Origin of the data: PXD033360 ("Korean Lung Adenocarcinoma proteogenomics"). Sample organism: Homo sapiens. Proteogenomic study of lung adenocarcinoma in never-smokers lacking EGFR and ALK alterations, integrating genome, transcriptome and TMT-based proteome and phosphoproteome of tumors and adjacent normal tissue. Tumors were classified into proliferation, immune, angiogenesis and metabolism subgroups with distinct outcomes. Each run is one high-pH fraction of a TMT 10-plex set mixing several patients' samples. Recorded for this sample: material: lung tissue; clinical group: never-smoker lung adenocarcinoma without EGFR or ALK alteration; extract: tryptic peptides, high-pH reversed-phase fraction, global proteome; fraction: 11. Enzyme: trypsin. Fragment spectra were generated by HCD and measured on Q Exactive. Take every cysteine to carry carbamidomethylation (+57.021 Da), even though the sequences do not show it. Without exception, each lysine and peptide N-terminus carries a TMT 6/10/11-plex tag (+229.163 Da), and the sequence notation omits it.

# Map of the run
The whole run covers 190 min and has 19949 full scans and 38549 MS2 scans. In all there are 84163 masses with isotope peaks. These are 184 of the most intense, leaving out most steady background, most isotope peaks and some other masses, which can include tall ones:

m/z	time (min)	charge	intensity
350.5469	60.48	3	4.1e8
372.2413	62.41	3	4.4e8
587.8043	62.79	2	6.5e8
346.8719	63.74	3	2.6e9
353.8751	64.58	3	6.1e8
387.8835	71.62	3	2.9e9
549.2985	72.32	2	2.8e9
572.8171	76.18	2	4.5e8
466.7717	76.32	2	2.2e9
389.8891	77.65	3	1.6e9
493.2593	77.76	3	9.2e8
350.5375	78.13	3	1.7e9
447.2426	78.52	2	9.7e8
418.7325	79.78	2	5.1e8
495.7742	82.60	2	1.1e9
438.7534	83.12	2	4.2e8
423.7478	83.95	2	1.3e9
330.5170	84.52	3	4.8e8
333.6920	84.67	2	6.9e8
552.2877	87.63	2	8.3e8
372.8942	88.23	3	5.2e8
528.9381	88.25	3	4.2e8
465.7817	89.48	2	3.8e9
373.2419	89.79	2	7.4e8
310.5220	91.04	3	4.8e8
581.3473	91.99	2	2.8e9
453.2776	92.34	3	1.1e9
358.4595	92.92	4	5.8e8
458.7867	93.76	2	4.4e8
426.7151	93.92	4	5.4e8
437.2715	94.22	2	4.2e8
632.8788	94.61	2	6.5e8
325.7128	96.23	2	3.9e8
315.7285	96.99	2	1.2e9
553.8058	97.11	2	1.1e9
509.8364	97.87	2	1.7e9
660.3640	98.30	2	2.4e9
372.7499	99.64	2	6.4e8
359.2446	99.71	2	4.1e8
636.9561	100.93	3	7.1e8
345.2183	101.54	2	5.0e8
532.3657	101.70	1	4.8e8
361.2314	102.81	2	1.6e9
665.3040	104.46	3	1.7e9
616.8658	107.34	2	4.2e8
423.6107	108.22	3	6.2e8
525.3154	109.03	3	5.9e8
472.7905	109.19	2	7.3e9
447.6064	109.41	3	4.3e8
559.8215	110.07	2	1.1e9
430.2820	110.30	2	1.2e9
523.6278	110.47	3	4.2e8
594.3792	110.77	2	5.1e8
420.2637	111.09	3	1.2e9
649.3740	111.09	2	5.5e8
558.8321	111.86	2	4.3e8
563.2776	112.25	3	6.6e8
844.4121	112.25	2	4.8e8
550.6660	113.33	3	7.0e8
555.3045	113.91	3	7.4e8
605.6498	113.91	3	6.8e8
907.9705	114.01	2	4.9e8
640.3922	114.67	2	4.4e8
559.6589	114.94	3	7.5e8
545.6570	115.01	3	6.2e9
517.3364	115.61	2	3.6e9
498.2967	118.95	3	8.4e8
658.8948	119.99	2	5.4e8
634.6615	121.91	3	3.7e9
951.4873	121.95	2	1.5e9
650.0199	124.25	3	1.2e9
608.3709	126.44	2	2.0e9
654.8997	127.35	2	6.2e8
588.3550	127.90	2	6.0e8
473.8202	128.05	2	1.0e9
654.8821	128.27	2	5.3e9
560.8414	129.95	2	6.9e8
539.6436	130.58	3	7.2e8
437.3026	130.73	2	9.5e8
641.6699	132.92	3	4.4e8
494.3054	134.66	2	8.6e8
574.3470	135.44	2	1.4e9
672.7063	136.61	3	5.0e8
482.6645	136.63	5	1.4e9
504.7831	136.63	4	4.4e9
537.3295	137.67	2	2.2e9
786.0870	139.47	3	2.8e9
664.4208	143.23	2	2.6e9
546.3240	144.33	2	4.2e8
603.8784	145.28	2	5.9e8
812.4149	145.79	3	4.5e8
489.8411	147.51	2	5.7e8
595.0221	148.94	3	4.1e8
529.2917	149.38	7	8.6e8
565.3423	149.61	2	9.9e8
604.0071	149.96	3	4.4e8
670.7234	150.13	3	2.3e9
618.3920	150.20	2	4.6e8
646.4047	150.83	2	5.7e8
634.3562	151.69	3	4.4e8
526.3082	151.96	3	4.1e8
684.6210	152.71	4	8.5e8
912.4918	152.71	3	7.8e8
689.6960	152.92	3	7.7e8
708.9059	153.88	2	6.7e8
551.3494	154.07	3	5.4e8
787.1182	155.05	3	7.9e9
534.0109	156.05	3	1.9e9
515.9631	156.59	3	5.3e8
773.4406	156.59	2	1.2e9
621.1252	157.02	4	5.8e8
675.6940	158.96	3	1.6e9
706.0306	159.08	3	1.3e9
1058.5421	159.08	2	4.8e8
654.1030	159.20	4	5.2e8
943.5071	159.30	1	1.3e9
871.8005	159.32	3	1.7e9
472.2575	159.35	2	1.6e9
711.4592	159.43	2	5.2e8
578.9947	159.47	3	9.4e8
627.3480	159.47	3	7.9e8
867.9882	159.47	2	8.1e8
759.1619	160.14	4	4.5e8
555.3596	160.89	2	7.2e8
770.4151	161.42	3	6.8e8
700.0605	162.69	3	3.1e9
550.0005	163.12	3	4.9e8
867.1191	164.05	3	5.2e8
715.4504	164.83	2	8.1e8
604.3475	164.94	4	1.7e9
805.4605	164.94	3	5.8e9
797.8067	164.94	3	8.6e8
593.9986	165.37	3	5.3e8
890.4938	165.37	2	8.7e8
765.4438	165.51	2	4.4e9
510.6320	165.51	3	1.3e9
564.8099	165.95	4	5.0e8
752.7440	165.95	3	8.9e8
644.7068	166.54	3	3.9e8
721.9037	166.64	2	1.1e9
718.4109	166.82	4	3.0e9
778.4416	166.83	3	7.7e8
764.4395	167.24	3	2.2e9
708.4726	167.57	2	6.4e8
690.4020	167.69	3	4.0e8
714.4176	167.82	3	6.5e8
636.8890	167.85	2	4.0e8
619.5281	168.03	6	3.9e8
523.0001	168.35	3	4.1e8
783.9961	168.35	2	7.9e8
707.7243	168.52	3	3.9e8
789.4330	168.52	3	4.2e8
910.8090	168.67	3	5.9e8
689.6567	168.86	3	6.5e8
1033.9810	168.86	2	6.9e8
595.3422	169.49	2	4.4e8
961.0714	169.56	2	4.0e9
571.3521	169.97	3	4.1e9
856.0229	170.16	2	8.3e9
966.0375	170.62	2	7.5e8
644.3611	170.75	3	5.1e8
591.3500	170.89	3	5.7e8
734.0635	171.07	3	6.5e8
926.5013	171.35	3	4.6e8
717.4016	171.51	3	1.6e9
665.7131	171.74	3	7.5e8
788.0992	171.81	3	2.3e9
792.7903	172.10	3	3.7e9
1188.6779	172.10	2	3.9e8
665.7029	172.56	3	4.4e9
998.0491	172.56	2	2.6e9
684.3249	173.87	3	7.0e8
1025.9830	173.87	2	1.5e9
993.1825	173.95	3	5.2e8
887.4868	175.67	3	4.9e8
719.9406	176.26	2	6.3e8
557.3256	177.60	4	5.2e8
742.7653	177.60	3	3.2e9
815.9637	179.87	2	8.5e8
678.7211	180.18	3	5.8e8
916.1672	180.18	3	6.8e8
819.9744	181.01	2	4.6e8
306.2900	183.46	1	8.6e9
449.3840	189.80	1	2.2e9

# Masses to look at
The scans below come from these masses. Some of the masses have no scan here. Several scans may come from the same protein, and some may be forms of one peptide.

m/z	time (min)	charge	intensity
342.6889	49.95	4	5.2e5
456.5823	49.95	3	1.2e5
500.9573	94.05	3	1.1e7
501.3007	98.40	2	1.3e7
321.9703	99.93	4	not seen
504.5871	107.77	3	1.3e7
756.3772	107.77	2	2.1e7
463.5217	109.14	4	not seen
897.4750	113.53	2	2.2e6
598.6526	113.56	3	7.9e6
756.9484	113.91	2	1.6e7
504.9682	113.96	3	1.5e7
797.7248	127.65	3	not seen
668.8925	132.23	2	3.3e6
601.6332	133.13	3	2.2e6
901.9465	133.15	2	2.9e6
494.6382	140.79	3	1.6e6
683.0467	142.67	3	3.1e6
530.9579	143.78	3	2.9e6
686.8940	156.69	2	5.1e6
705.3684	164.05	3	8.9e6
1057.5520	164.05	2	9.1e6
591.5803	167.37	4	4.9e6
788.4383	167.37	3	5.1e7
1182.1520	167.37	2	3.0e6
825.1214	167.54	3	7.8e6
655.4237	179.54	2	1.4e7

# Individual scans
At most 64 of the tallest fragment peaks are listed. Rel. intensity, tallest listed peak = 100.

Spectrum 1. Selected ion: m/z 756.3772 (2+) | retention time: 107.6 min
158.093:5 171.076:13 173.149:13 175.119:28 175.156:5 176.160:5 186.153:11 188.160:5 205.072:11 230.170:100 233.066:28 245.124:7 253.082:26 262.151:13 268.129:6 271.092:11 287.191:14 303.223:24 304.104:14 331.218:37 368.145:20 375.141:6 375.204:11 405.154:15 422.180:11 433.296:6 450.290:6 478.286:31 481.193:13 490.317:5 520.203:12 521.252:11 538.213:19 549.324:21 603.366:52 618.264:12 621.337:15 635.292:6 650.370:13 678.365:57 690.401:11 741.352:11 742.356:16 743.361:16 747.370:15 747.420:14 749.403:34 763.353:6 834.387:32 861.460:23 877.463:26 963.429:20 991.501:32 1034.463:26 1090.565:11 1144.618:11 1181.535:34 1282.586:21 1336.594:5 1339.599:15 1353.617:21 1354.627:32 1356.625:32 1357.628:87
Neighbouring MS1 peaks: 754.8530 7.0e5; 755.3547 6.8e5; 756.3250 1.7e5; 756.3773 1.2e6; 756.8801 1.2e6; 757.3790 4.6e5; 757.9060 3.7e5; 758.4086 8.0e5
Fragment matches: 175.119 y1 +R, 262.151 y2 +S, 422.180 y3 +C, 521.252 y4 +V, 635.292 y5 +N, 763.353 y6 +Q, 834.387 y7 +A, 963.429 y8 +E, 1034.463 y9 +A, 1181.535 y10 +F, 331.218 b1 +T, 478.286 b2 +F, 549.324 b3 +A, 678.365 b4 +E, 749.403 b5 +A, 877.463 b6 +Q, 991.501 b7 +N, 1090.565 b8 +V, 158.093 y1-NH3, 245.124 y2-NH3, 405.154 y3-NH3, 618.264 y5-NH3, 303.223 a1, 450.290 a2, 650.370 a4, 747.370 precursor-H2O++, 230.170 cleaved tag
Match: TFAEAQNVCSR
Match probability: 0.99
Source protein: Proteoglycan 3 (PRG3, Q9Y2Y8)

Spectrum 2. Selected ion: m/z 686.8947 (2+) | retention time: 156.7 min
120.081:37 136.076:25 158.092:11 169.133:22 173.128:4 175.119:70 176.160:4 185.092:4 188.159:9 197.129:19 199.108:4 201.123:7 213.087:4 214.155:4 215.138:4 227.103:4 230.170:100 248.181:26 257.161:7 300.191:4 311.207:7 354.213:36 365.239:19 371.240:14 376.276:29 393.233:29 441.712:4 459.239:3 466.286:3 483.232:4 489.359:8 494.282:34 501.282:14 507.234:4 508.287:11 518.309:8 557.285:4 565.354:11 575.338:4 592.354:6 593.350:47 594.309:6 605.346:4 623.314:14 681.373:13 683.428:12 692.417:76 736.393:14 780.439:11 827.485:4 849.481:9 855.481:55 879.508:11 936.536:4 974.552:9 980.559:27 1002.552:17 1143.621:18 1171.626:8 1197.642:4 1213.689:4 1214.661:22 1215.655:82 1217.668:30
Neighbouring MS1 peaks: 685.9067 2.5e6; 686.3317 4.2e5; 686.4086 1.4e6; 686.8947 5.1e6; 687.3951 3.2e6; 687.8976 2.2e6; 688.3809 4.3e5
Fragment matches: 175.119 y1 +R, 371.240 y3 +PV, 518.309 y4 +F, 681.373 y5 +Y, 780.439 y6 +V, 879.508 y7 +V, 980.559 y8 +T, 393.233 b1 +Y, 494.282 b2 +T, 593.350 b3 +V, 692.417 b4 +V, 855.481 b5 +Y, 1002.552 b6 +F, 158.092 y1-NH3, 257.161 y2-NH3, 354.213 y3-NH3, 501.282 y4-NH3, 575.338 b3-H2O, 365.239 a1, 466.286 a2, 565.354 a3, 827.485 a5, 974.552 a6, 169.133 internal PV-CO, 173.128 internal TV-CO, 197.129 internal PV, 201.123 internal TV, 300.191 internal TVV, 120.081 F immonium, 136.076 Y immonium, 230.170 cleaved tag
Match: YTVVYFPVR
Match probability: 0.99
Source protein: Glutathione S-transferase P (GSTP1, P09211)

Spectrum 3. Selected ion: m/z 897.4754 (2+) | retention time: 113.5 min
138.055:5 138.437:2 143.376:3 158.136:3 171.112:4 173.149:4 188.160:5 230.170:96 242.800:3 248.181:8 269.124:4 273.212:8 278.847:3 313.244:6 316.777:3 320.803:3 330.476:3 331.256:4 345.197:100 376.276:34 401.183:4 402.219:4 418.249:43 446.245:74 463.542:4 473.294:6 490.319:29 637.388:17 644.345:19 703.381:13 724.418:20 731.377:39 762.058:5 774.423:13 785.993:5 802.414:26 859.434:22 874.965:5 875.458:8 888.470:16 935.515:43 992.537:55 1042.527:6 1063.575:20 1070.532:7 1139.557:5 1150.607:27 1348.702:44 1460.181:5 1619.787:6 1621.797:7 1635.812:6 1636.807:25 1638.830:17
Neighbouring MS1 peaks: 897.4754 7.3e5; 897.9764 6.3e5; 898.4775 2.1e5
Fragment matches: 376.276 y1 +K, 490.319 y2 +N, 637.388 y3 +F, 724.418 y4 +S, 935.515 y6 +PN, 992.537 y7 +G, 1063.575 y8 +A, 1150.607 y9 +S, 1348.702 y11 +PT, 345.197 b1 +D, 446.245 b2 +T, 644.345 b4 +PT, 731.377 b5 +S, 802.414 b6 +A, 859.434 b7 +G, 1070.532 b9 +PN, 473.294 y2-NH3, 1139.557 b10-H2O, 418.249 a2, 703.381 a5, 774.423 a6, 888.470 precursor-H2O++, 269.124 internal GPN, 230.170 cleaved tag
Match: DTPTSAGPNSFNK
Match probability: 0.99
Source protein: PEST proteolytic signal-containing nuclear protein (PCNP, Q8WW12)

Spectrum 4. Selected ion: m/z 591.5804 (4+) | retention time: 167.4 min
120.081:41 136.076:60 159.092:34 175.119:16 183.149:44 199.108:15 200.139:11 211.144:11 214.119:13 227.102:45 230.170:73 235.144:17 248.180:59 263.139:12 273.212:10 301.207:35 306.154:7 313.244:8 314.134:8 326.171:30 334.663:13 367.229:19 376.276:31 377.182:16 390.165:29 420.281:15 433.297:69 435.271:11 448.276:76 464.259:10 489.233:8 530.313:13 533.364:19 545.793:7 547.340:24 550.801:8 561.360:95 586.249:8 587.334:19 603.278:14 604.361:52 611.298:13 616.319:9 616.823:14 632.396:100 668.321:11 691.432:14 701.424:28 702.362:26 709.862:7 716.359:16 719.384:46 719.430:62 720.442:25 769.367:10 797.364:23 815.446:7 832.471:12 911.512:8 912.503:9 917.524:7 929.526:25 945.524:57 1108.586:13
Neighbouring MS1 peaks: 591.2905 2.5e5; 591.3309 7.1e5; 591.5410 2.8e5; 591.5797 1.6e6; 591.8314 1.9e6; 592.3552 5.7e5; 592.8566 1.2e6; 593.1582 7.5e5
Fragment matches: 376.276 y1 +K, 433.297 y2 +G, 547.340 y3 +N, 604.361 y4 +G, 719.384 y5 +N[Deamidated], 832.471 y6 +I, 929.526 y7 +P, 301.207 b1 +A, 448.276 b2 +F, 561.360 b3 +L, 632.396 b4 +A, 719.430 b5 +S, 945.524 b7 +PE, 1108.586 b8 +Y, 530.313 y3-NH3, 702.362 y5-NH3, 815.446 y6-NH3, 912.503 y7-NH3, 701.424 b5-H2O, 273.212 a1, 420.281 a2, 533.364 a3, 691.432 a5, 917.524 a7, 183.149 internal LP-CO, 199.108 internal PE-CO, 211.144 internal LP, 214.119 internal VN, 227.102 internal PE, 235.144 internal YV-CO, 263.139 internal YV, 314.134 internal SPE, 326.171 internal PIN[Deamidated], 377.182 internal YVN, 390.165 internal PEY, 489.233 internal PEYV, 603.278 internal PEYVN, 716.359 internal PEYVNL, 120.081 F immonium, 136.076 Y immonium, 230.170 cleaved tag
Match: AFLASPEYVNLPIN[Deamidated]GNGK
Match probability: 0.99
Source protein: Glutathione S-transferase P (GSTP1, P09211)

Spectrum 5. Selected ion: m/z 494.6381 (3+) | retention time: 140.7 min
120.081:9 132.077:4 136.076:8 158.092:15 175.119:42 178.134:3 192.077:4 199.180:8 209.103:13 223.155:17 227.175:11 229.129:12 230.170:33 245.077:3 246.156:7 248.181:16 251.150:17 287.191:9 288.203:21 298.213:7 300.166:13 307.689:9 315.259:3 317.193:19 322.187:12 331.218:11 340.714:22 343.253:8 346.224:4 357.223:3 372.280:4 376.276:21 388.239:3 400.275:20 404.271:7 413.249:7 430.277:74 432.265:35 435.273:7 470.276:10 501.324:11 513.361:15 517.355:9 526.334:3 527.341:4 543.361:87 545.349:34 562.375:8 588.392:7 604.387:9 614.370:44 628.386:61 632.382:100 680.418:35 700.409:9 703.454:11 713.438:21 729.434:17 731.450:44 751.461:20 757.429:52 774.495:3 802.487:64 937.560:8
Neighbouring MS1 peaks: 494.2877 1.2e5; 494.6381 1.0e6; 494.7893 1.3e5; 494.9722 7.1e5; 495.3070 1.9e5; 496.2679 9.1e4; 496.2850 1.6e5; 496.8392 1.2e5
Fragment matches: 175.119 y1 +R, 246.156 y2 +A, 317.193 y3 +A, 430.277 y4 +L, 543.361 y5 +L, 680.418 y6 +H, 340.714 y6++, 751.461 y7 +A, 937.560 y9 +SV, 331.218 b1 +T, 432.265 b2 +T, 545.349 b3 +I, 632.382 b4 +S, 731.450 b5 +V, 802.487 b6 +A, 470.276 b7++ +H, 158.092 y1-NH3, 229.129 y2-NH3, 300.166 y3-NH3, 413.249 y4-NH3, 526.334 y5-NH3, 527.341 b3-H2O, 614.370 b4-H2O, 713.438 b5-H2O, 404.271 a2, 517.355 a3, 604.387 a4, 703.454 a5, 774.495 a6, 199.180 internal LL-CO, 209.103 internal AH, 223.155 internal HL-CO, 227.175 internal LL, 251.150 internal HL, 298.213 internal LLA, 322.187 internal AHL, 435.273 internal AHLL, 230.170 cleaved tag
Match: TTISVAHLLAAR
Match probability: 0.99
Source protein: Protein FAM98A (FAM98A, Q8NCA5)

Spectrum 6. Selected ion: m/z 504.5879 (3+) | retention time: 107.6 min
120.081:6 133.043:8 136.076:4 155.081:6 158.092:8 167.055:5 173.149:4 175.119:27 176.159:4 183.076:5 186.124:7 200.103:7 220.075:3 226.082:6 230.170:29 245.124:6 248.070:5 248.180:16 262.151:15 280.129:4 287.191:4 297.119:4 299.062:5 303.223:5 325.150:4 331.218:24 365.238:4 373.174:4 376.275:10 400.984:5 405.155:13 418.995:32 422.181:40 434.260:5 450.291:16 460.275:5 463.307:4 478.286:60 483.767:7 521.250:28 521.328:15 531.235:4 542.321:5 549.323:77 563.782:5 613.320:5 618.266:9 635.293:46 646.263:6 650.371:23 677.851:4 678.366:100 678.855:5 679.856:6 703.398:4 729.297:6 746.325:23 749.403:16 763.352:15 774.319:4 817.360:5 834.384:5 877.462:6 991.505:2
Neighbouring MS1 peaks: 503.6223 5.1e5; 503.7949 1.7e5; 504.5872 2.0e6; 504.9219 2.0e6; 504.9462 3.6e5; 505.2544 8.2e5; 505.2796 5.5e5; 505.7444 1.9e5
Same neutral mass as scan 1, in a different charge state and at about the same time. Recurring here: that scan's b7, y1, y2, y3, y4, y5, y6 and y7.
Fragment matches: 175.119 y1 +R, 262.151 y2 +S, 422.181 y3 +C, 521.250 y4 +V, 635.293 y5 +N, 763.352 y6 +Q, 834.384 y7 +A, 331.218 b1 +T, 478.286 b2 +F, 549.323 b3 +A, 678.366 b4 +E, 749.403 b5 +A, 877.462 b6 +Q, 991.505 b7 +N, 158.092 y1-NH3, 245.124 y2-NH3, 405.155 y3-NH3, 618.266 y5-NH3, 746.325 y6-NH3, 373.174 y6-H2O++, 817.360 y7-NH3, 460.275 b2-H2O, 303.223 a1, 450.291 a2, 521.328 a3, 650.371 a4, 200.103 internal AQ, 220.075 internal CS-CO, 248.070 internal CS, 120.081 F immonium, 133.043 C(cam) immonium, 230.170 cleaved tag
Match: TFAEAQNVCSR
Match probability: 0.99
Source protein: Proteoglycan 3 (PRG3, Q9Y2Y8)

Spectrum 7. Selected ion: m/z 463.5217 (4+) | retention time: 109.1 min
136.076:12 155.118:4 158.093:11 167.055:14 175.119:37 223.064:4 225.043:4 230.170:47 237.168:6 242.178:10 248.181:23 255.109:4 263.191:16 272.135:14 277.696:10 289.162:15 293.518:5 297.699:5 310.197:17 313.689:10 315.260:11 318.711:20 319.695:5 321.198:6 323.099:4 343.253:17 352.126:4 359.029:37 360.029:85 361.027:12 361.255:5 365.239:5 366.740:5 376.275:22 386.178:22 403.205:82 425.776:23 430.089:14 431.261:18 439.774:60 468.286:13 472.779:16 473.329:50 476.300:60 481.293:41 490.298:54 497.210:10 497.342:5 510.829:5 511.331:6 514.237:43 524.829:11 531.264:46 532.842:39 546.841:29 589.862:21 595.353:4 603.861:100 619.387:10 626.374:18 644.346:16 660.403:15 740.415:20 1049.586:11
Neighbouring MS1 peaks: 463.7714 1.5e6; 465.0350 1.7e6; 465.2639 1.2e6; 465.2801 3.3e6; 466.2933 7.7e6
Fragment matches: 175.119 y1 +R, 289.162 y2 +N, 403.205 y3 +N, 531.264 y4 +Q, 644.346 y5 +L, 343.253 b1 +L, 318.711 b3++ +HR, 439.774 b5++ +LE, 293.518 b5+++, 490.298 b6++ +T, 546.841 b7++ +L, 603.861 b8++ +N, 660.403 b9++ +L, 158.093 y1-NH3, 272.135 y2-NH3, 386.178 y3-NH3, 514.237 y4-NH3, 619.387 b3-NH3, 310.197 b3-NH3++, 366.740 b4-NH3++, 431.261 b5-NH3++, 481.293 b6-H2O++, 595.353 b8-NH3++, 315.260 a1, 230.170 cleaved tag
Match: LHRLETLNLQNNR selected as M+1
Match probability: 0.99
Source protein: Podocan (PODN, Q7Z5L7)

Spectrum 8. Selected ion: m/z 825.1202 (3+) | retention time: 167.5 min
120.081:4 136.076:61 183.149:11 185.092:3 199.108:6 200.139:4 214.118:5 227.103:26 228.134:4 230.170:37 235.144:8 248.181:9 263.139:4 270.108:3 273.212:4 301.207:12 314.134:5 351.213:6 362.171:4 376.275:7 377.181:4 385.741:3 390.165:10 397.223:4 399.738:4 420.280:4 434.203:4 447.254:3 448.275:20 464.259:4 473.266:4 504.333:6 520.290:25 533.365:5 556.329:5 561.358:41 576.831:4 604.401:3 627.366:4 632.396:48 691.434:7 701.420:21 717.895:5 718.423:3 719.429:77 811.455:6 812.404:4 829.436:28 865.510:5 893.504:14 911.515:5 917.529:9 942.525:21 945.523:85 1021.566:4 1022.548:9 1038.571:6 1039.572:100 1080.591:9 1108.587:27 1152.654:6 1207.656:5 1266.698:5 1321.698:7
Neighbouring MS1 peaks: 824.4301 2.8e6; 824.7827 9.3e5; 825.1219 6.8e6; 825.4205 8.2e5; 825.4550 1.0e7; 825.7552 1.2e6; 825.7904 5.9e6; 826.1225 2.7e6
Fragment matches: 829.436 y6, 942.525 y7 +I, 1039.572 y8 +P, 520.290 y8++, 1152.654 y9 +L, 576.831 y9++, 1266.698 y10 +N, 301.207 b1 +A, 448.275 b2 +F, 561.358 b3 +L, 632.396 b4 +A, 719.429 b5 +S, 945.523 b7 +PE, 1108.587 b8 +Y, 1207.656 b9 +V, 1321.698 b10 +N, 812.404 y6-NH3, 1022.548 y8-NH3, 701.420 b5-H2O, 273.212 a1, 420.280 a2, 533.365 a3, 604.401 a4, 691.434 a5, 917.529 a7, 1080.591 a8, 185.092 internal SP, 199.108 internal PE-CO, 200.139 internal NL-CO, 214.118 internal VN, 227.103 internal PE, 228.134 internal NL, 235.144 internal YV-CO, 263.139 internal YV, 314.134 internal SPE, 377.181 internal YVN, 390.165 internal PEY, 120.081 F immonium, 136.076 Y immonium, 230.170 cleaved tag
Match: AFLASPEYVNLPINGNGKQ[Ammonia-loss]
Match probability: 0.40
Alternatives: AFLASPEYVNLPINGN[Ammonia-loss]GKQ - 0.10; AFLASPEYVNLPIN[Ammonia-loss]GNGKQ - 0.10
Source protein: Glutathione S-transferase P (GSTP1, P09211), if the peptide is right

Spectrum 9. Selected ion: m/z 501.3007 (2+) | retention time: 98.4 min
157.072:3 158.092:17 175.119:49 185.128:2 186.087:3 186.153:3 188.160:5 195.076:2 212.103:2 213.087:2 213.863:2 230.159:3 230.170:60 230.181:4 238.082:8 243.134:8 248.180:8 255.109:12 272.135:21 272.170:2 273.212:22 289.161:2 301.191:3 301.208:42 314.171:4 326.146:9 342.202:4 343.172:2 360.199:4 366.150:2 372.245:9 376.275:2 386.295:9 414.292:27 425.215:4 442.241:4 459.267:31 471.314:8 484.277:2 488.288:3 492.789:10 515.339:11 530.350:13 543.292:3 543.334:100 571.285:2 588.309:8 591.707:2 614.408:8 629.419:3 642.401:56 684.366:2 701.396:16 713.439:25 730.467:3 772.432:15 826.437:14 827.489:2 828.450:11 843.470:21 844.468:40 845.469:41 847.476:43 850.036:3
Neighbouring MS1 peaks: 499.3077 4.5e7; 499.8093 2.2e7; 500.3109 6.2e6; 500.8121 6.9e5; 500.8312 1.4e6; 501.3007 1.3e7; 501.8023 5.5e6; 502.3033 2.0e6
Fragment matches: 175.119 y1 +R, 289.161 y2 +N, 360.199 y3 +A, 459.267 y4 +V, 588.309 y5 +E, 701.396 y6 +L, 301.208 b1 +A, 414.292 b2 +L, 543.334 b3 +E, 642.401 b4 +V, 713.439 b5 +A, 827.489 b6 +N, 158.092 y1-NH3, 272.135 y2-NH3, 343.172 y3-NH3, 442.241 y4-NH3, 571.285 y5-NH3, 684.366 y6-NH3, 273.212 a1, 386.295 a2, 515.339 a3, 614.408 a4, 492.789 precursor-NH3++, 186.087 internal AN, 243.134 internal LE, 342.202 internal LEV, 230.170 cleaved tag
Match: ALEVANR
Match probability: 0.99
Source protein: Probable bifunctional dTTP/UTP pyrophosphatase/methyltransferase protein (ASMTL, O95671)

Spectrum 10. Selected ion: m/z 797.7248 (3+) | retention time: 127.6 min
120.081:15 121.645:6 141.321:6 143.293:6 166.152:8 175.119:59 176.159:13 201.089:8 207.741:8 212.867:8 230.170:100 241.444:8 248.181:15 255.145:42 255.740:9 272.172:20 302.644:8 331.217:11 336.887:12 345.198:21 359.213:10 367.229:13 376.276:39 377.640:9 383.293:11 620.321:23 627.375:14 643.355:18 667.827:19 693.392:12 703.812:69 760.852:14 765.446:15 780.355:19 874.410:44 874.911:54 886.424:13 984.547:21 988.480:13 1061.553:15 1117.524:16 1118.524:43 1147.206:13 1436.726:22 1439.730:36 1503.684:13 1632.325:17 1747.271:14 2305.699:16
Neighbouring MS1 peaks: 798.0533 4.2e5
Fragment matches: 175.119 y1 +R, 272.172 y2 +P, 643.355 y6, 984.547 y9 +IVE, 345.198 b1 +D, 620.321 b3 +FQ, 780.355 b4 +C, 703.812 b9++, 874.410 b12++ +IVE, 255.145 y2-NH3, 120.081 F immonium, 230.170 cleaved tag, 874.911 b12++ isotope
Match: DFQCPREEDIVEVQGSPR selected as M+1
Match probability: 0.90
Source protein: Proteoglycan 3 (PRG3, Q9Y2Y8)

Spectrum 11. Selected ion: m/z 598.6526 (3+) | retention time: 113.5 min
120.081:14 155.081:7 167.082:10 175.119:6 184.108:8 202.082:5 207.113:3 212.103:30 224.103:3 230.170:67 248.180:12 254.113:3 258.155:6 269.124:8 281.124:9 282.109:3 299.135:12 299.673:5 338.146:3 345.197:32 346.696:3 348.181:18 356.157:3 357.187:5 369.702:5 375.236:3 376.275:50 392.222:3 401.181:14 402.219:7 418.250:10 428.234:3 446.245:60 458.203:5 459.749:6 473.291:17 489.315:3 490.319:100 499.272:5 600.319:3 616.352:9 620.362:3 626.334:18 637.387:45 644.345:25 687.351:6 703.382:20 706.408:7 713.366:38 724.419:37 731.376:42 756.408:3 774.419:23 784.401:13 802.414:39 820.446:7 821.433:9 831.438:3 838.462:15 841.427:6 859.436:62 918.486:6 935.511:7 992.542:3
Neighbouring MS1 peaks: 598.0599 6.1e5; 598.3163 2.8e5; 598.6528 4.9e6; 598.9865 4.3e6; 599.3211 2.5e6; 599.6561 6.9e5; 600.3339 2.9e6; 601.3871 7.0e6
The same neutral mass as scan 3, at another charge and at about the same time. Recurring here: scan 3's b6, b7, y1, y2, y3, y4, y6 and y7.
Fragment matches: 376.275 y1 +K, 490.319 y2 +N, 637.387 y3 +F, 724.419 y4 +S, 838.462 y5 +N, 935.511 y6 +P, 992.542 y7 +G, 626.334 y10++ +TSA, 345.197 b1 +D, 446.245 b2 +T, 644.345 b4 +PT, 731.376 b5 +S, 802.414 b6 +A, 859.436 b7 +G, 473.291 y2-NH3, 620.362 y3-NH3, 706.408 y4-H2O, 820.446 y5-H2O, 821.433 y5-NH3, 918.486 y6-NH3, 459.749 y6-NH3++, 428.234 b2-H2O, 713.366 b5-H2O, 784.401 b6-H2O, 841.427 b7-H2O, 418.250 a2, 616.352 a4, 703.382 a5, 774.419 a6, 831.438 a7, 155.081 internal GP, 184.108 internal PN-CO, 202.082 internal NS, 212.103 internal PN, 269.124 internal GPN, 281.124 internal PNS-H2O, 299.135 internal PNS, 356.157 internal GPNS, 120.081 F immonium, 230.170 cleaved tag
Match: DTPTSAGPNSFNK
Match probability: 0.99
Source protein: PEST proteolytic signal-containing nuclear protein (PCNP, Q8WW12)

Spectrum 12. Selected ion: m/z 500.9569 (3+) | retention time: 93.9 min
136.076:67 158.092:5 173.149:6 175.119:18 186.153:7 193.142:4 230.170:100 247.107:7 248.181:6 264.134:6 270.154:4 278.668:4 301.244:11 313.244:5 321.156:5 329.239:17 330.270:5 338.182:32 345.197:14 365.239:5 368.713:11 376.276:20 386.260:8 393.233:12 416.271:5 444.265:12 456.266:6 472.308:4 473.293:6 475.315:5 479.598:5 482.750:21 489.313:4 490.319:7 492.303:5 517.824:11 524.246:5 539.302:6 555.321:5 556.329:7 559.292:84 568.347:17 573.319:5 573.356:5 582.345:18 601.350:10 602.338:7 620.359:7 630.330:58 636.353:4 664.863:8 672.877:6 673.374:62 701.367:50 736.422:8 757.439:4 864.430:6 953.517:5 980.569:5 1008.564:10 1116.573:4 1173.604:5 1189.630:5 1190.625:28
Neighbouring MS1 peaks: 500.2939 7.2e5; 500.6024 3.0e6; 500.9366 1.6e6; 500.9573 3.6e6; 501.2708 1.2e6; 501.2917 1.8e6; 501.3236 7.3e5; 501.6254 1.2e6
Fragment matches: 175.119 y1 +R, 338.182 y2 +Y, 524.246 y4 +GE, 393.233 b1 +Y, 492.303 b2 +V, 620.359 b3 +Q, 489.313 b4++ +K, 517.824 b5++ +G, 582.345 b6++ +E, 158.092 y1-NH3, 321.156 y2-NH3, 365.239 a1, 136.076 Y immonium, 230.170 cleaved tag
Match: YVQKGEYR
Match probability: 0.99
Source protein: CD44 antigen (CD44, P16070)

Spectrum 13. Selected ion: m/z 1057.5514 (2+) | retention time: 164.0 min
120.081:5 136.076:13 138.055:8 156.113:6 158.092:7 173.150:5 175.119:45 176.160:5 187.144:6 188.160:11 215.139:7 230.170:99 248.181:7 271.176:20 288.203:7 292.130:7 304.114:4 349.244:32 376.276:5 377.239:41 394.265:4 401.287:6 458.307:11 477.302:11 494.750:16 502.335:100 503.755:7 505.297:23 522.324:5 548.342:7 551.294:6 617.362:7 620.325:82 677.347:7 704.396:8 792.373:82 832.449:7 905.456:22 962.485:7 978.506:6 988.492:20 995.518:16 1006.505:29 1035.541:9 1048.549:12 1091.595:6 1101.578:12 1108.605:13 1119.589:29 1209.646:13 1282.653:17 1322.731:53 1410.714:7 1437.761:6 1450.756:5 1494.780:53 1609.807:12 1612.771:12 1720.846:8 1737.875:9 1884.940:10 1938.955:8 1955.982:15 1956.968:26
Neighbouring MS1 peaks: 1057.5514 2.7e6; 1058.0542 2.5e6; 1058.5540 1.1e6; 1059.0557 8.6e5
Fragment matches: 175.119 y1 +R, 288.203 y2 +L, 401.287 y3 +I, 502.335 y4 +T, 617.362 y5 +N[Deamidated], 704.396 y6 +S, 832.449 y7 +Q, 995.518 y8 +Y, 1108.605 y9 +L, 1209.646 y10 +T, 1322.731 y11 +L, 1437.761 y12 +D, 1494.780 y13 +G, 1609.807 y14 +D, 1737.875 y15 +Q, 377.239 b1 +F, 505.297 b2 +Q, 620.325 b3 +D, 677.347 b4 +G, 792.373 b5 +D, 905.456 b6 +L, 1006.505 b7 +T, 1119.589 b8 +L, 1282.653 b9 +Y, 1410.714 b10 +Q, 1612.771 b12 +SN[Deamidated], 158.092 y1-NH3, 271.176 y2-NH3, 1720.846 y15-NH3, 988.492 b7-H2O, 1101.578 b8-H2O, 349.244 a1, 477.302 a2, 978.506 a7, 1091.595 a8, 1048.549 precursor-H2O++, 187.144 internal LT-CO, 215.139 internal LT, 292.130 internal YQ, 304.114 internal SN[Deamidated]T, 120.081 F immonium, 136.076 Y immonium, 230.170 cleaved tag
Match: FQDGDLTLYQSN[Deamidated]TILR
Match probability: 0.99
Source protein: Glutathione S-transferase P (GSTP1, P09211)

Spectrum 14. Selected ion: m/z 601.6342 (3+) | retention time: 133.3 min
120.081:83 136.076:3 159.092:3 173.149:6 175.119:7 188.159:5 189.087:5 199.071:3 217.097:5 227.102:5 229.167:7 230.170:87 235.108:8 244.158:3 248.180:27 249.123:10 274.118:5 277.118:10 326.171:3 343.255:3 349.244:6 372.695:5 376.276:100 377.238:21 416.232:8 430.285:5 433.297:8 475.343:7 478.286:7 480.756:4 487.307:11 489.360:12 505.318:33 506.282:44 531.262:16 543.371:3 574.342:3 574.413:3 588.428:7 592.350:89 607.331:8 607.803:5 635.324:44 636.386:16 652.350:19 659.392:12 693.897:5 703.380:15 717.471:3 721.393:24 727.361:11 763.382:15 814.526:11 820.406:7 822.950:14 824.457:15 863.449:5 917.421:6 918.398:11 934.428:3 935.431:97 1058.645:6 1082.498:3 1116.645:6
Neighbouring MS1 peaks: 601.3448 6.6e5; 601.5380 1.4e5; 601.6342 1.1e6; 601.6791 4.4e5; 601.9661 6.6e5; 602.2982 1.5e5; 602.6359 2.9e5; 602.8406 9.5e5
Fragment matches: 376.276 y1 +K, 505.318 y2 +E, 592.350 y3 +S, 721.393 y4 +E, 377.238 b1 +F, 506.282 b2 +E, 635.324 b3 +E, 763.382 b4 +Q, 820.406 b5 +G, 935.431 b6 +D, 1082.498 b7 +F, 487.307 y2-H2O, 244.158 y2-H2O++, 574.342 y3-H2O, 703.380 y4-H2O, 917.421 b6-H2O, 918.398 b6-NH3, 349.244 a1, 478.286 a2, 607.331 a3, 249.123 internal FE-CO, 277.118 internal FE, 120.081 F immonium, 230.170 cleaved tag
Match: FEEQGDFESEK
Match probability: 0.99
Source protein: Oxysterol-binding protein-related protein 8 (OSBPL8, Q9BZF1)

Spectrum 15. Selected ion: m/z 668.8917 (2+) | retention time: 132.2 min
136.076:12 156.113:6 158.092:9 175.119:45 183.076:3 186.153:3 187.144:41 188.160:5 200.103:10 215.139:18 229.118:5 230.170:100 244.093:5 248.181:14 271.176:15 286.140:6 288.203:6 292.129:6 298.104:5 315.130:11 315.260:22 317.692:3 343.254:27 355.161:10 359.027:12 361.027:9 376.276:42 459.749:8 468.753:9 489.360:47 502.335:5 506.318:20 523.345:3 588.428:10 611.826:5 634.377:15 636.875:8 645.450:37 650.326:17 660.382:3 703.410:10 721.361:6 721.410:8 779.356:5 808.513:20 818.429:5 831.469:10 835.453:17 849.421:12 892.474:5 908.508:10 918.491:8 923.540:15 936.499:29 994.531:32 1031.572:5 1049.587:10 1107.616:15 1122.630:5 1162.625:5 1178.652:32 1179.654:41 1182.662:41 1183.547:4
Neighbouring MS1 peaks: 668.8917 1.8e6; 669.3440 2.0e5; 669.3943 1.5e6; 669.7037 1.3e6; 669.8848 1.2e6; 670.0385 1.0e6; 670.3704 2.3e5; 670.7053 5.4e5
Relative to scan 13, the neutral mass is about 777.32 Da lighter. Recurring here: scan 13's y1, y2 and y4. Moved by the same mass: that scan's b12 to 835.453 (b5 here).
Fragment matches: 175.119 y1 +R, 288.203 y2 +L, 502.335 y4 +TI, 703.410 y6 +SN, 831.469 y7 +Q, 994.531 y8 +Y, 343.254 b1 +L, 506.318 b2 +Y, 634.377 b3 +Q, 721.410 b4 +S, 835.453 b5 +N, 936.499 b6 +T, 1049.587 b7 +I, 158.092 y1-NH3, 271.176 y2-NH3, 818.429 b5-NH3, 918.491 b6-H2O, 1031.572 b7-H2O, 315.260 a1, 908.508 a6, 660.382 precursor-NH3++, 136.076 Y immonium, 230.170 cleaved tag
Match: LYQSNTILR
Match probability: 0.99
Source protein: Glutathione S-transferase P (GSTP1, P09211)

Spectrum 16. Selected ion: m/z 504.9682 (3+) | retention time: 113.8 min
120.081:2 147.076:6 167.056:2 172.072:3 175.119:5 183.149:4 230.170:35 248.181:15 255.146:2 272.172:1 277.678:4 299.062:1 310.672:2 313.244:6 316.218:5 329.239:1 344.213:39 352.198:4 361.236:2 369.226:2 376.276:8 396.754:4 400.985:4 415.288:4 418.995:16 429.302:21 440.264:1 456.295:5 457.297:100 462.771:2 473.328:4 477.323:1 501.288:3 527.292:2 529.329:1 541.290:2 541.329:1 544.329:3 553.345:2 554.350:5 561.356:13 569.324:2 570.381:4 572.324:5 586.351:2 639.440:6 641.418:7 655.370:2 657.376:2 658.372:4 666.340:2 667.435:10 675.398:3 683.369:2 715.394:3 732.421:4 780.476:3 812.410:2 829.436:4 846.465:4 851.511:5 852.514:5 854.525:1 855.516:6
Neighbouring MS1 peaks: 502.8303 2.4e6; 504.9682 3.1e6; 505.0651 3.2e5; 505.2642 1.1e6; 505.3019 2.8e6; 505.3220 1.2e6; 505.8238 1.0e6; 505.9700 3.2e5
Fragment matches: 147.076 y1 +Q, 561.356 y3 +GK, 675.398 y4 +N, 732.421 y5 +G, 846.465 y6 +N, 344.213 b1 +N, 457.297 b2 +L, 554.350 b3 +P, 667.435 b4 +I, 544.329 y3-NH3, 658.372 y4-NH3, 715.394 y5-NH3, 829.436 y6-NH3, 316.218 a1, 429.302 a2, 639.440 a4, 172.072 internal NG, 415.288 internal GK, 529.329 internal NGK, 586.351 internal GNGK, 230.170 cleaved tag
Match: NLPINGNGKQ
Match probability: 0.99
Source protein: Glutathione S-transferase P (GSTP1, P09211)

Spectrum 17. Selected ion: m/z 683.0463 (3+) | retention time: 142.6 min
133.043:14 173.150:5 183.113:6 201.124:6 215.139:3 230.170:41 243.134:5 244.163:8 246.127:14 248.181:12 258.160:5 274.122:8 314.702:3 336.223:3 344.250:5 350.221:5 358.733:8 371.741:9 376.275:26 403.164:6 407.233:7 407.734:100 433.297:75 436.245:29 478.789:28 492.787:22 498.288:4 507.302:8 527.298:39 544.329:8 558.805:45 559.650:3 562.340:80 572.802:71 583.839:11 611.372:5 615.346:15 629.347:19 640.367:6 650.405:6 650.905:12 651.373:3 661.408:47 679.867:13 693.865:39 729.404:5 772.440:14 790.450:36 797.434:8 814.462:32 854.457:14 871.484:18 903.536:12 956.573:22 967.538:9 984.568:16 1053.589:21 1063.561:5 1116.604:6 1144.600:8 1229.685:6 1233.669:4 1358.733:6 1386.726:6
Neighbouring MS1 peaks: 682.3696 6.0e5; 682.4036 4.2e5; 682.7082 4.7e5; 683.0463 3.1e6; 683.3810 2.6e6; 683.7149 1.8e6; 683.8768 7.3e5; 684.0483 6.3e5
Fragment matches: 376.275 y1 +K, 433.297 y2 +G, 562.340 y3 +E, 661.408 y4 +V, 790.450 y5 +E, 903.536 y6 +L, 1063.561 y7 +C, 1233.669 y9 +GL, 258.160 b2++ +RE, 314.702 b3++ +I, 350.221 b4++ +A, 814.462 b5 +D, 407.734 b5++, 871.484 b6 +G, 436.245 b6++, 984.568 b7 +L, 492.787 b7++, 1144.600 b8 +C, 572.802 b8++, 629.347 b9++ +L, 1386.726 b10 +E, 693.865 b10++, 544.329 y3-H2O, 772.440 y5-H2O, 498.288 b2-NH3, 611.372 b3-NH3, 797.434 b5-NH3, 854.457 b6-NH3, 967.538 b7-NH3, 956.573 a7, 1116.604 a8, 1358.733 a10, 215.139 internal EI-CO, 243.134 internal EI, 246.127 internal LC-CO, 274.122 internal LC, 403.164 internal CLE, 133.043 C(cam) immonium, 230.170 cleaved tag
Match: REIADGLCLEVEGK
Match probability: 0.99
Source protein: Translationally-controlled tumor protein (TPT1, P13693)

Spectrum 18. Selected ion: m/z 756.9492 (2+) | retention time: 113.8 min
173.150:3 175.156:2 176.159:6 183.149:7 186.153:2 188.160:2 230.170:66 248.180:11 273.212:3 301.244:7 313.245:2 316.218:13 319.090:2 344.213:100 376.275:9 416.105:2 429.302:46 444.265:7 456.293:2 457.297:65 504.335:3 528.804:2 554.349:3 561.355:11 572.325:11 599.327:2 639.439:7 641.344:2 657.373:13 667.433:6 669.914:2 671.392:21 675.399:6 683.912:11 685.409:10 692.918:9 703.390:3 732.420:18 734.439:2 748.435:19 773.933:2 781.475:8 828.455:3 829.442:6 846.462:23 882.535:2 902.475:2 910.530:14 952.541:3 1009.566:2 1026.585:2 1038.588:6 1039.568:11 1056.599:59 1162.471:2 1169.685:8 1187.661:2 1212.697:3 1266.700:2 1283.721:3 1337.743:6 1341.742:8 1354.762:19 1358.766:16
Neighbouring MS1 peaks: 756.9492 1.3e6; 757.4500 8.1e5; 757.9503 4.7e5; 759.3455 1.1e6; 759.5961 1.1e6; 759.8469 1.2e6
Same neutral mass as scan 16, in a different charge state and at about the same time. Recurring here: scan 16's b1, b2, b3, b4, y3, y4, y5 and y6.
Fragment matches: 504.335 y2 +KQ, 561.355 y3 +G, 675.399 y4 +N, 732.420 y5 +G, 846.462 y6 +N, 1056.599 y8 +PI, 528.804 y8++, 1169.685 y9 +L, 344.213 b1 +N, 457.297 b2 +L, 554.349 b3 +P, 667.433 b4 +I, 781.475 b5 +N, 952.541 b7 +GN, 1009.566 b8 +G, 683.912 b9++ +K, 829.442 y6-NH3, 1039.568 y8-NH3, 316.218 a1, 429.302 a2, 639.439 a4, 748.435 precursor-NH3++, 230.170 cleaved tag
Match: NLPINGNGKQ
Match probability: 0.99
Source protein: Glutathione S-transferase P (GSTP1, P09211)

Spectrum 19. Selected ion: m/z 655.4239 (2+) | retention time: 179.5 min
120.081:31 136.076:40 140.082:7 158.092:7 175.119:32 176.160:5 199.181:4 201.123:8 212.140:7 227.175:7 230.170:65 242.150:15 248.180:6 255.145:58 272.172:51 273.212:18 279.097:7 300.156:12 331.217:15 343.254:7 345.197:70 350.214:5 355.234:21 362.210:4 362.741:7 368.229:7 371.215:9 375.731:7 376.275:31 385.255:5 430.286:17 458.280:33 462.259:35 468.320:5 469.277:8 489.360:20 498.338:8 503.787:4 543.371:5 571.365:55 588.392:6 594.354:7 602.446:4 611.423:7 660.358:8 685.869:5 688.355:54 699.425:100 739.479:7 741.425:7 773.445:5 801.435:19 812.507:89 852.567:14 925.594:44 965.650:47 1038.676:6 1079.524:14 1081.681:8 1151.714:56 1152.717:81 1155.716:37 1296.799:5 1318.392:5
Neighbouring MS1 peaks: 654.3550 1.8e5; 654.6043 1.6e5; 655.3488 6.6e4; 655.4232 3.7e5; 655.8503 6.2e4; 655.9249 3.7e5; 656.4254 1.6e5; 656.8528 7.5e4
Fragment matches: 175.119 y1 +R, 272.172 y2 +P, 385.255 y3 +I, 498.338 y4 +L, 343.254 b1 +L, 812.507 b6, 925.594 b7 +L, 1038.676 b8 +I, 158.092 y1-NH3, 255.145 y2-NH3, 368.229 y3-NH3, 242.150 internal AGL, 355.234 internal AGLI, 230.170 cleaved tag
Match: LVIEAGLIPR
Match probability: 0.70
Alternatives: LVEIAGLIPR - 0.25
Source protein: Importin subunit alpha-8 (KPNA7, A9QM74), if the peptide is right

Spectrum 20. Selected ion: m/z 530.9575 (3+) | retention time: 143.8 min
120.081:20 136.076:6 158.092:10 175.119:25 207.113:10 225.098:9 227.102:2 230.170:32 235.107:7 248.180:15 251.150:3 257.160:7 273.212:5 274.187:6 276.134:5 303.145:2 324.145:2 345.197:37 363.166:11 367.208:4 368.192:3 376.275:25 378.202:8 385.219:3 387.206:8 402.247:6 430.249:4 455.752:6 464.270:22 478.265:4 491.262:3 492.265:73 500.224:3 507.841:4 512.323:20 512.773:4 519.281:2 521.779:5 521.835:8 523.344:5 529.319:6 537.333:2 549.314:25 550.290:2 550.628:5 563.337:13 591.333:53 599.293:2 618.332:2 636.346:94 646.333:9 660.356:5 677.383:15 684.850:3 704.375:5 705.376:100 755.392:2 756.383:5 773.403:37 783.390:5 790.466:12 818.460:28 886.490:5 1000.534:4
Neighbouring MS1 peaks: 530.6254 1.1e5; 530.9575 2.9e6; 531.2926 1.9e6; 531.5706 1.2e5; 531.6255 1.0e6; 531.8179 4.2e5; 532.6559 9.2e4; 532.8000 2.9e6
Fragment matches: 175.119 y1 +R, 274.187 y2 +V, 402.247 y3 +Q, 549.314 y4 +F, 636.346 y5 +S, 773.403 y6 +H, 387.206 y6++, 886.490 y7 +L, 1000.534 y8 +N, 345.197 b1 +D, 492.265 b2 +F, 591.333 b3 +V, 705.376 b4 +N, 818.460 b5 +L, 478.265 b6++ +H, 521.779 b7++ +S, 158.092 y1-NH3, 257.160 y2-NH3, 385.219 y3-NH3, 618.332 y5-H2O, 755.392 y6-H2O, 756.383 y6-NH3, 378.202 y6-H2O++, 512.773 b7-H2O++, 464.270 a2, 563.337 a3, 677.383 a4, 790.466 a5, 207.113 internal SF-CO, 225.098 internal HS, 235.107 internal SF, 251.150 internal LH, 276.134 internal FQ, 363.166 internal SFQ, 500.224 internal HSFQ, 120.081 F immonium, 230.170 cleaved tag
Match: DFVNLHSFQVR
Match probability: 0.99
Source protein: Proto-oncogene vav (VAV1, P15498)

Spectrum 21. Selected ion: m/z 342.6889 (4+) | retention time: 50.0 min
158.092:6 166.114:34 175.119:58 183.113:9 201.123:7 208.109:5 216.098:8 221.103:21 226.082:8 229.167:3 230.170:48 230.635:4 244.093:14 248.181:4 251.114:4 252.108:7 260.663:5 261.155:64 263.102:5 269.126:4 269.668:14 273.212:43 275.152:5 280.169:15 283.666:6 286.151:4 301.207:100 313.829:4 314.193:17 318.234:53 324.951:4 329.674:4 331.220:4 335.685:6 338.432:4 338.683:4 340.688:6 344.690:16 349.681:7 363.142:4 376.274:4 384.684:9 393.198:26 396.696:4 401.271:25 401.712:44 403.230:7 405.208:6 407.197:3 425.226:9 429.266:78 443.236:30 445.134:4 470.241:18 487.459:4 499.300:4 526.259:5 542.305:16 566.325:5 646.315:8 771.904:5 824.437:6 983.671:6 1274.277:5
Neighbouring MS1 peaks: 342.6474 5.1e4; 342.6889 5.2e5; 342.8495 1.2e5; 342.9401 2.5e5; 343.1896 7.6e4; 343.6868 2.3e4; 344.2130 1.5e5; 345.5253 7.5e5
Fragment matches: 175.119 y1 +R, 331.220 y2 +R, 166.114 y2++, 230.635 y3++ +E, 280.169 y4++ +V, 344.690 y5++ +E, 401.712 y6++ +N, 470.241 y7++ +H, 313.829 y7+++, 301.207 b1 +A, 429.266 b2 +Q, 566.325 b3 +H, 283.666 b3++, 340.688 b4++ +N, 405.208 b5++ +E, 158.092 y1-NH3, 314.193 y2-NH3, 443.236 y3-NH3, 542.305 y4-NH3, 335.685 y5-H2O++, 393.198 y6-NH3++, 275.152 b3-NH3++, 396.696 b5-NH3++, 273.212 a1, 401.271 a2, 338.432 precursor-NH3++++, 216.098 internal NE-CO, 226.082 internal NE-H2O, 244.093 internal NE, 252.108 internal HN, 286.151 internal ER, 230.170 cleaved tag, 338.683 precursor-NH3++++ isotope
Match: AQHNEVERR
Match probability: 0.99
Source protein: Upstream stimulatory factor 1 (USF1, P22415) (or a close relative)

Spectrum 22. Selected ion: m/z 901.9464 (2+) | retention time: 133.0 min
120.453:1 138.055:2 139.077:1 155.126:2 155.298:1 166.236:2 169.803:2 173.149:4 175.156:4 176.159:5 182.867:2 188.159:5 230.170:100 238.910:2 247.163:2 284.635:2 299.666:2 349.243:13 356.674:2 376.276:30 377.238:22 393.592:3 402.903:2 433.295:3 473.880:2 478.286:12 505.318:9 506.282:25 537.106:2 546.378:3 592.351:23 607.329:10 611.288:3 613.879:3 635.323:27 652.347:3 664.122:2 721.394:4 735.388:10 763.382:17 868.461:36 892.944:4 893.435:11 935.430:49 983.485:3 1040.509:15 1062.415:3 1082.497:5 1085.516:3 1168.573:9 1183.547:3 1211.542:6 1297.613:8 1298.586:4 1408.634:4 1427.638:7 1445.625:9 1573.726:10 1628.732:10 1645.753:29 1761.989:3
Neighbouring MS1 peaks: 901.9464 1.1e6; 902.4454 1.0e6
The same neutral mass as scan 14, at another charge and at about the same time. Shared peaks include scan 14's b3, b4, b6, b7, y1, y2, y3 and y4.
Fragment matches: 376.276 y1 +K, 505.318 y2 +E, 592.351 y3 +S, 721.394 y4 +E, 868.461 y5 +F, 983.485 y6 +D, 1040.509 y7 +G, 1168.573 y8 +Q, 1297.613 y9 +E, 377.238 b1 +F, 506.282 b2 +E, 635.323 b3 +E, 763.382 b4 +Q, 935.430 b6 +GD, 1082.497 b7 +F, 1211.542 b8 +E, 1408.634 y10-H2O, 349.243 a1, 478.286 a2, 607.329 a3, 735.388 a4, 1183.547 a8, 892.944 precursor-H2O++, 893.435 precursor-NH3++, 230.170 cleaved tag
Match: FEEQGDFESEK
Match probability: 0.99
Source protein: Oxysterol-binding protein-related protein 8 (OSBPL8, Q9BZF1)

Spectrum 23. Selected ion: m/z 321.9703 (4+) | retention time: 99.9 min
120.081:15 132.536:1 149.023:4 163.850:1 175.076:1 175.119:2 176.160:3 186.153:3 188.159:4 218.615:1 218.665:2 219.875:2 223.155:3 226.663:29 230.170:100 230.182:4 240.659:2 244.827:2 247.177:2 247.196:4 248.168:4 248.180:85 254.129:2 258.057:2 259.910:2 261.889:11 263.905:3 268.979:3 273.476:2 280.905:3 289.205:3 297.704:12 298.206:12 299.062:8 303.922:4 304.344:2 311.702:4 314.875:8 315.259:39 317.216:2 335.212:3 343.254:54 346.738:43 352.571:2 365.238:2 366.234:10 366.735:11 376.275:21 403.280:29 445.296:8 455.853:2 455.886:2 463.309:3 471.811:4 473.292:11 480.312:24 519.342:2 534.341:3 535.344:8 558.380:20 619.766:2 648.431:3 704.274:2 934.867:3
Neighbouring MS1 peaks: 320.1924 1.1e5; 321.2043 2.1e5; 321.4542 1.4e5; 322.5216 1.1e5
Fragment matches: nothing assigned
Match: unassigned

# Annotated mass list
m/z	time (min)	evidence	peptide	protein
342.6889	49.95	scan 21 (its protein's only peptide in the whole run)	AQHNEVERR	USF1 (or a close relative) (rests on one peptide)
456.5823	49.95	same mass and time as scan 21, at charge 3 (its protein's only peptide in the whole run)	AQHNEVERR	USF1 (or a close relative) (rests on one peptide)
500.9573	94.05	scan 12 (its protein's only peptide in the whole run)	YVQKGEYR	CD44 (rests on one peptide)
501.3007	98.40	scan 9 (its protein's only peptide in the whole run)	ALEVANR	ASMTL (rests on one peptide)
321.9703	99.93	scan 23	no label	-
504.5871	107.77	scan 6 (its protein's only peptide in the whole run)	TFAEAQNVCSR	PRG3 (rests on one peptide)
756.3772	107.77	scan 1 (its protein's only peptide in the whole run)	TFAEAQNVCSR	PRG3 (rests on one peptide)
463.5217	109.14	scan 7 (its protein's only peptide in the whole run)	LHRLETLNLQNNR selected as M+1	PODN (rests on one peptide)
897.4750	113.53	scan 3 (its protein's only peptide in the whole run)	DTPTSAGPNSFNK	PCNP (rests on one peptide)
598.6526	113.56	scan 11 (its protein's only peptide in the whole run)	DTPTSAGPNSFNK	PCNP (rests on one peptide)
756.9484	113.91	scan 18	NLPINGNGKQ	GSTP1
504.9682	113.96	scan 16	NLPINGNGKQ	GSTP1
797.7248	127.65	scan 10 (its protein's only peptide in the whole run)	DFQCPREEDIVEVQGSPR selected as M+1	PRG3 (rests on one peptide)
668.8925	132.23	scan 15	LYQSNTILR	GSTP1
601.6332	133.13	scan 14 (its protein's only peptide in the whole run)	FEEQGDFESEK	OSBPL8 (rests on one peptide)
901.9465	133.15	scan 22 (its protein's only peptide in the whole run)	FEEQGDFESEK	OSBPL8 (rests on one peptide)
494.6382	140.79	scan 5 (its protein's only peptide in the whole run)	TTISVAHLLAAR	FAM98A (rests on one peptide)
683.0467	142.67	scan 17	REIADGLCLEVEGK	TPT1
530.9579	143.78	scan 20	DFVNLHSFQVR	VAV1
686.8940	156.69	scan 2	YTVVYFPVR	GSTP1
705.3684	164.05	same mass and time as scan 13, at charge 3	FQDGDLTLYQSN[Deamidated]TILR	GSTP1
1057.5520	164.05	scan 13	FQDGDLTLYQSN[Deamidated]TILR	GSTP1
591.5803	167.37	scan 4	AFLASPEYVNLPIN[Deamidated]GNGK	GSTP1
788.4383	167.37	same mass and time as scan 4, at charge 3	AFLASPEYVNLPIN[Deamidated]GNGK	GSTP1
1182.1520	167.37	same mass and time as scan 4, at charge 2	AFLASPEYVNLPIN[Deamidated]GNGK	GSTP1
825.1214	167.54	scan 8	AFLASPEYVNLPINGNGKQ[Ammonia-loss] (only a guess)	GSTP1, if the peptide is right
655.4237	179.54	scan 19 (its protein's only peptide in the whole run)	LVIEAGLIPR (uncertain)	KPNA7, if the peptide is right (rests on one peptide)

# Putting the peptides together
- Scans 1, 6 and 10: 2 peptides of Proteoglycan 3 (PRG3, Q9Y2Y8). These scans cover residues 89-106 and 120-130 of its 225 residues.
- Scans 2, 4, 13, 15, 16 and 18: 5 peptides of Glutathione S-transferase P (GSTP1, P09211). These scans cover residues 4-12, 56-71 and 192-210 of its 210 residues. Scan 8 may belong here too.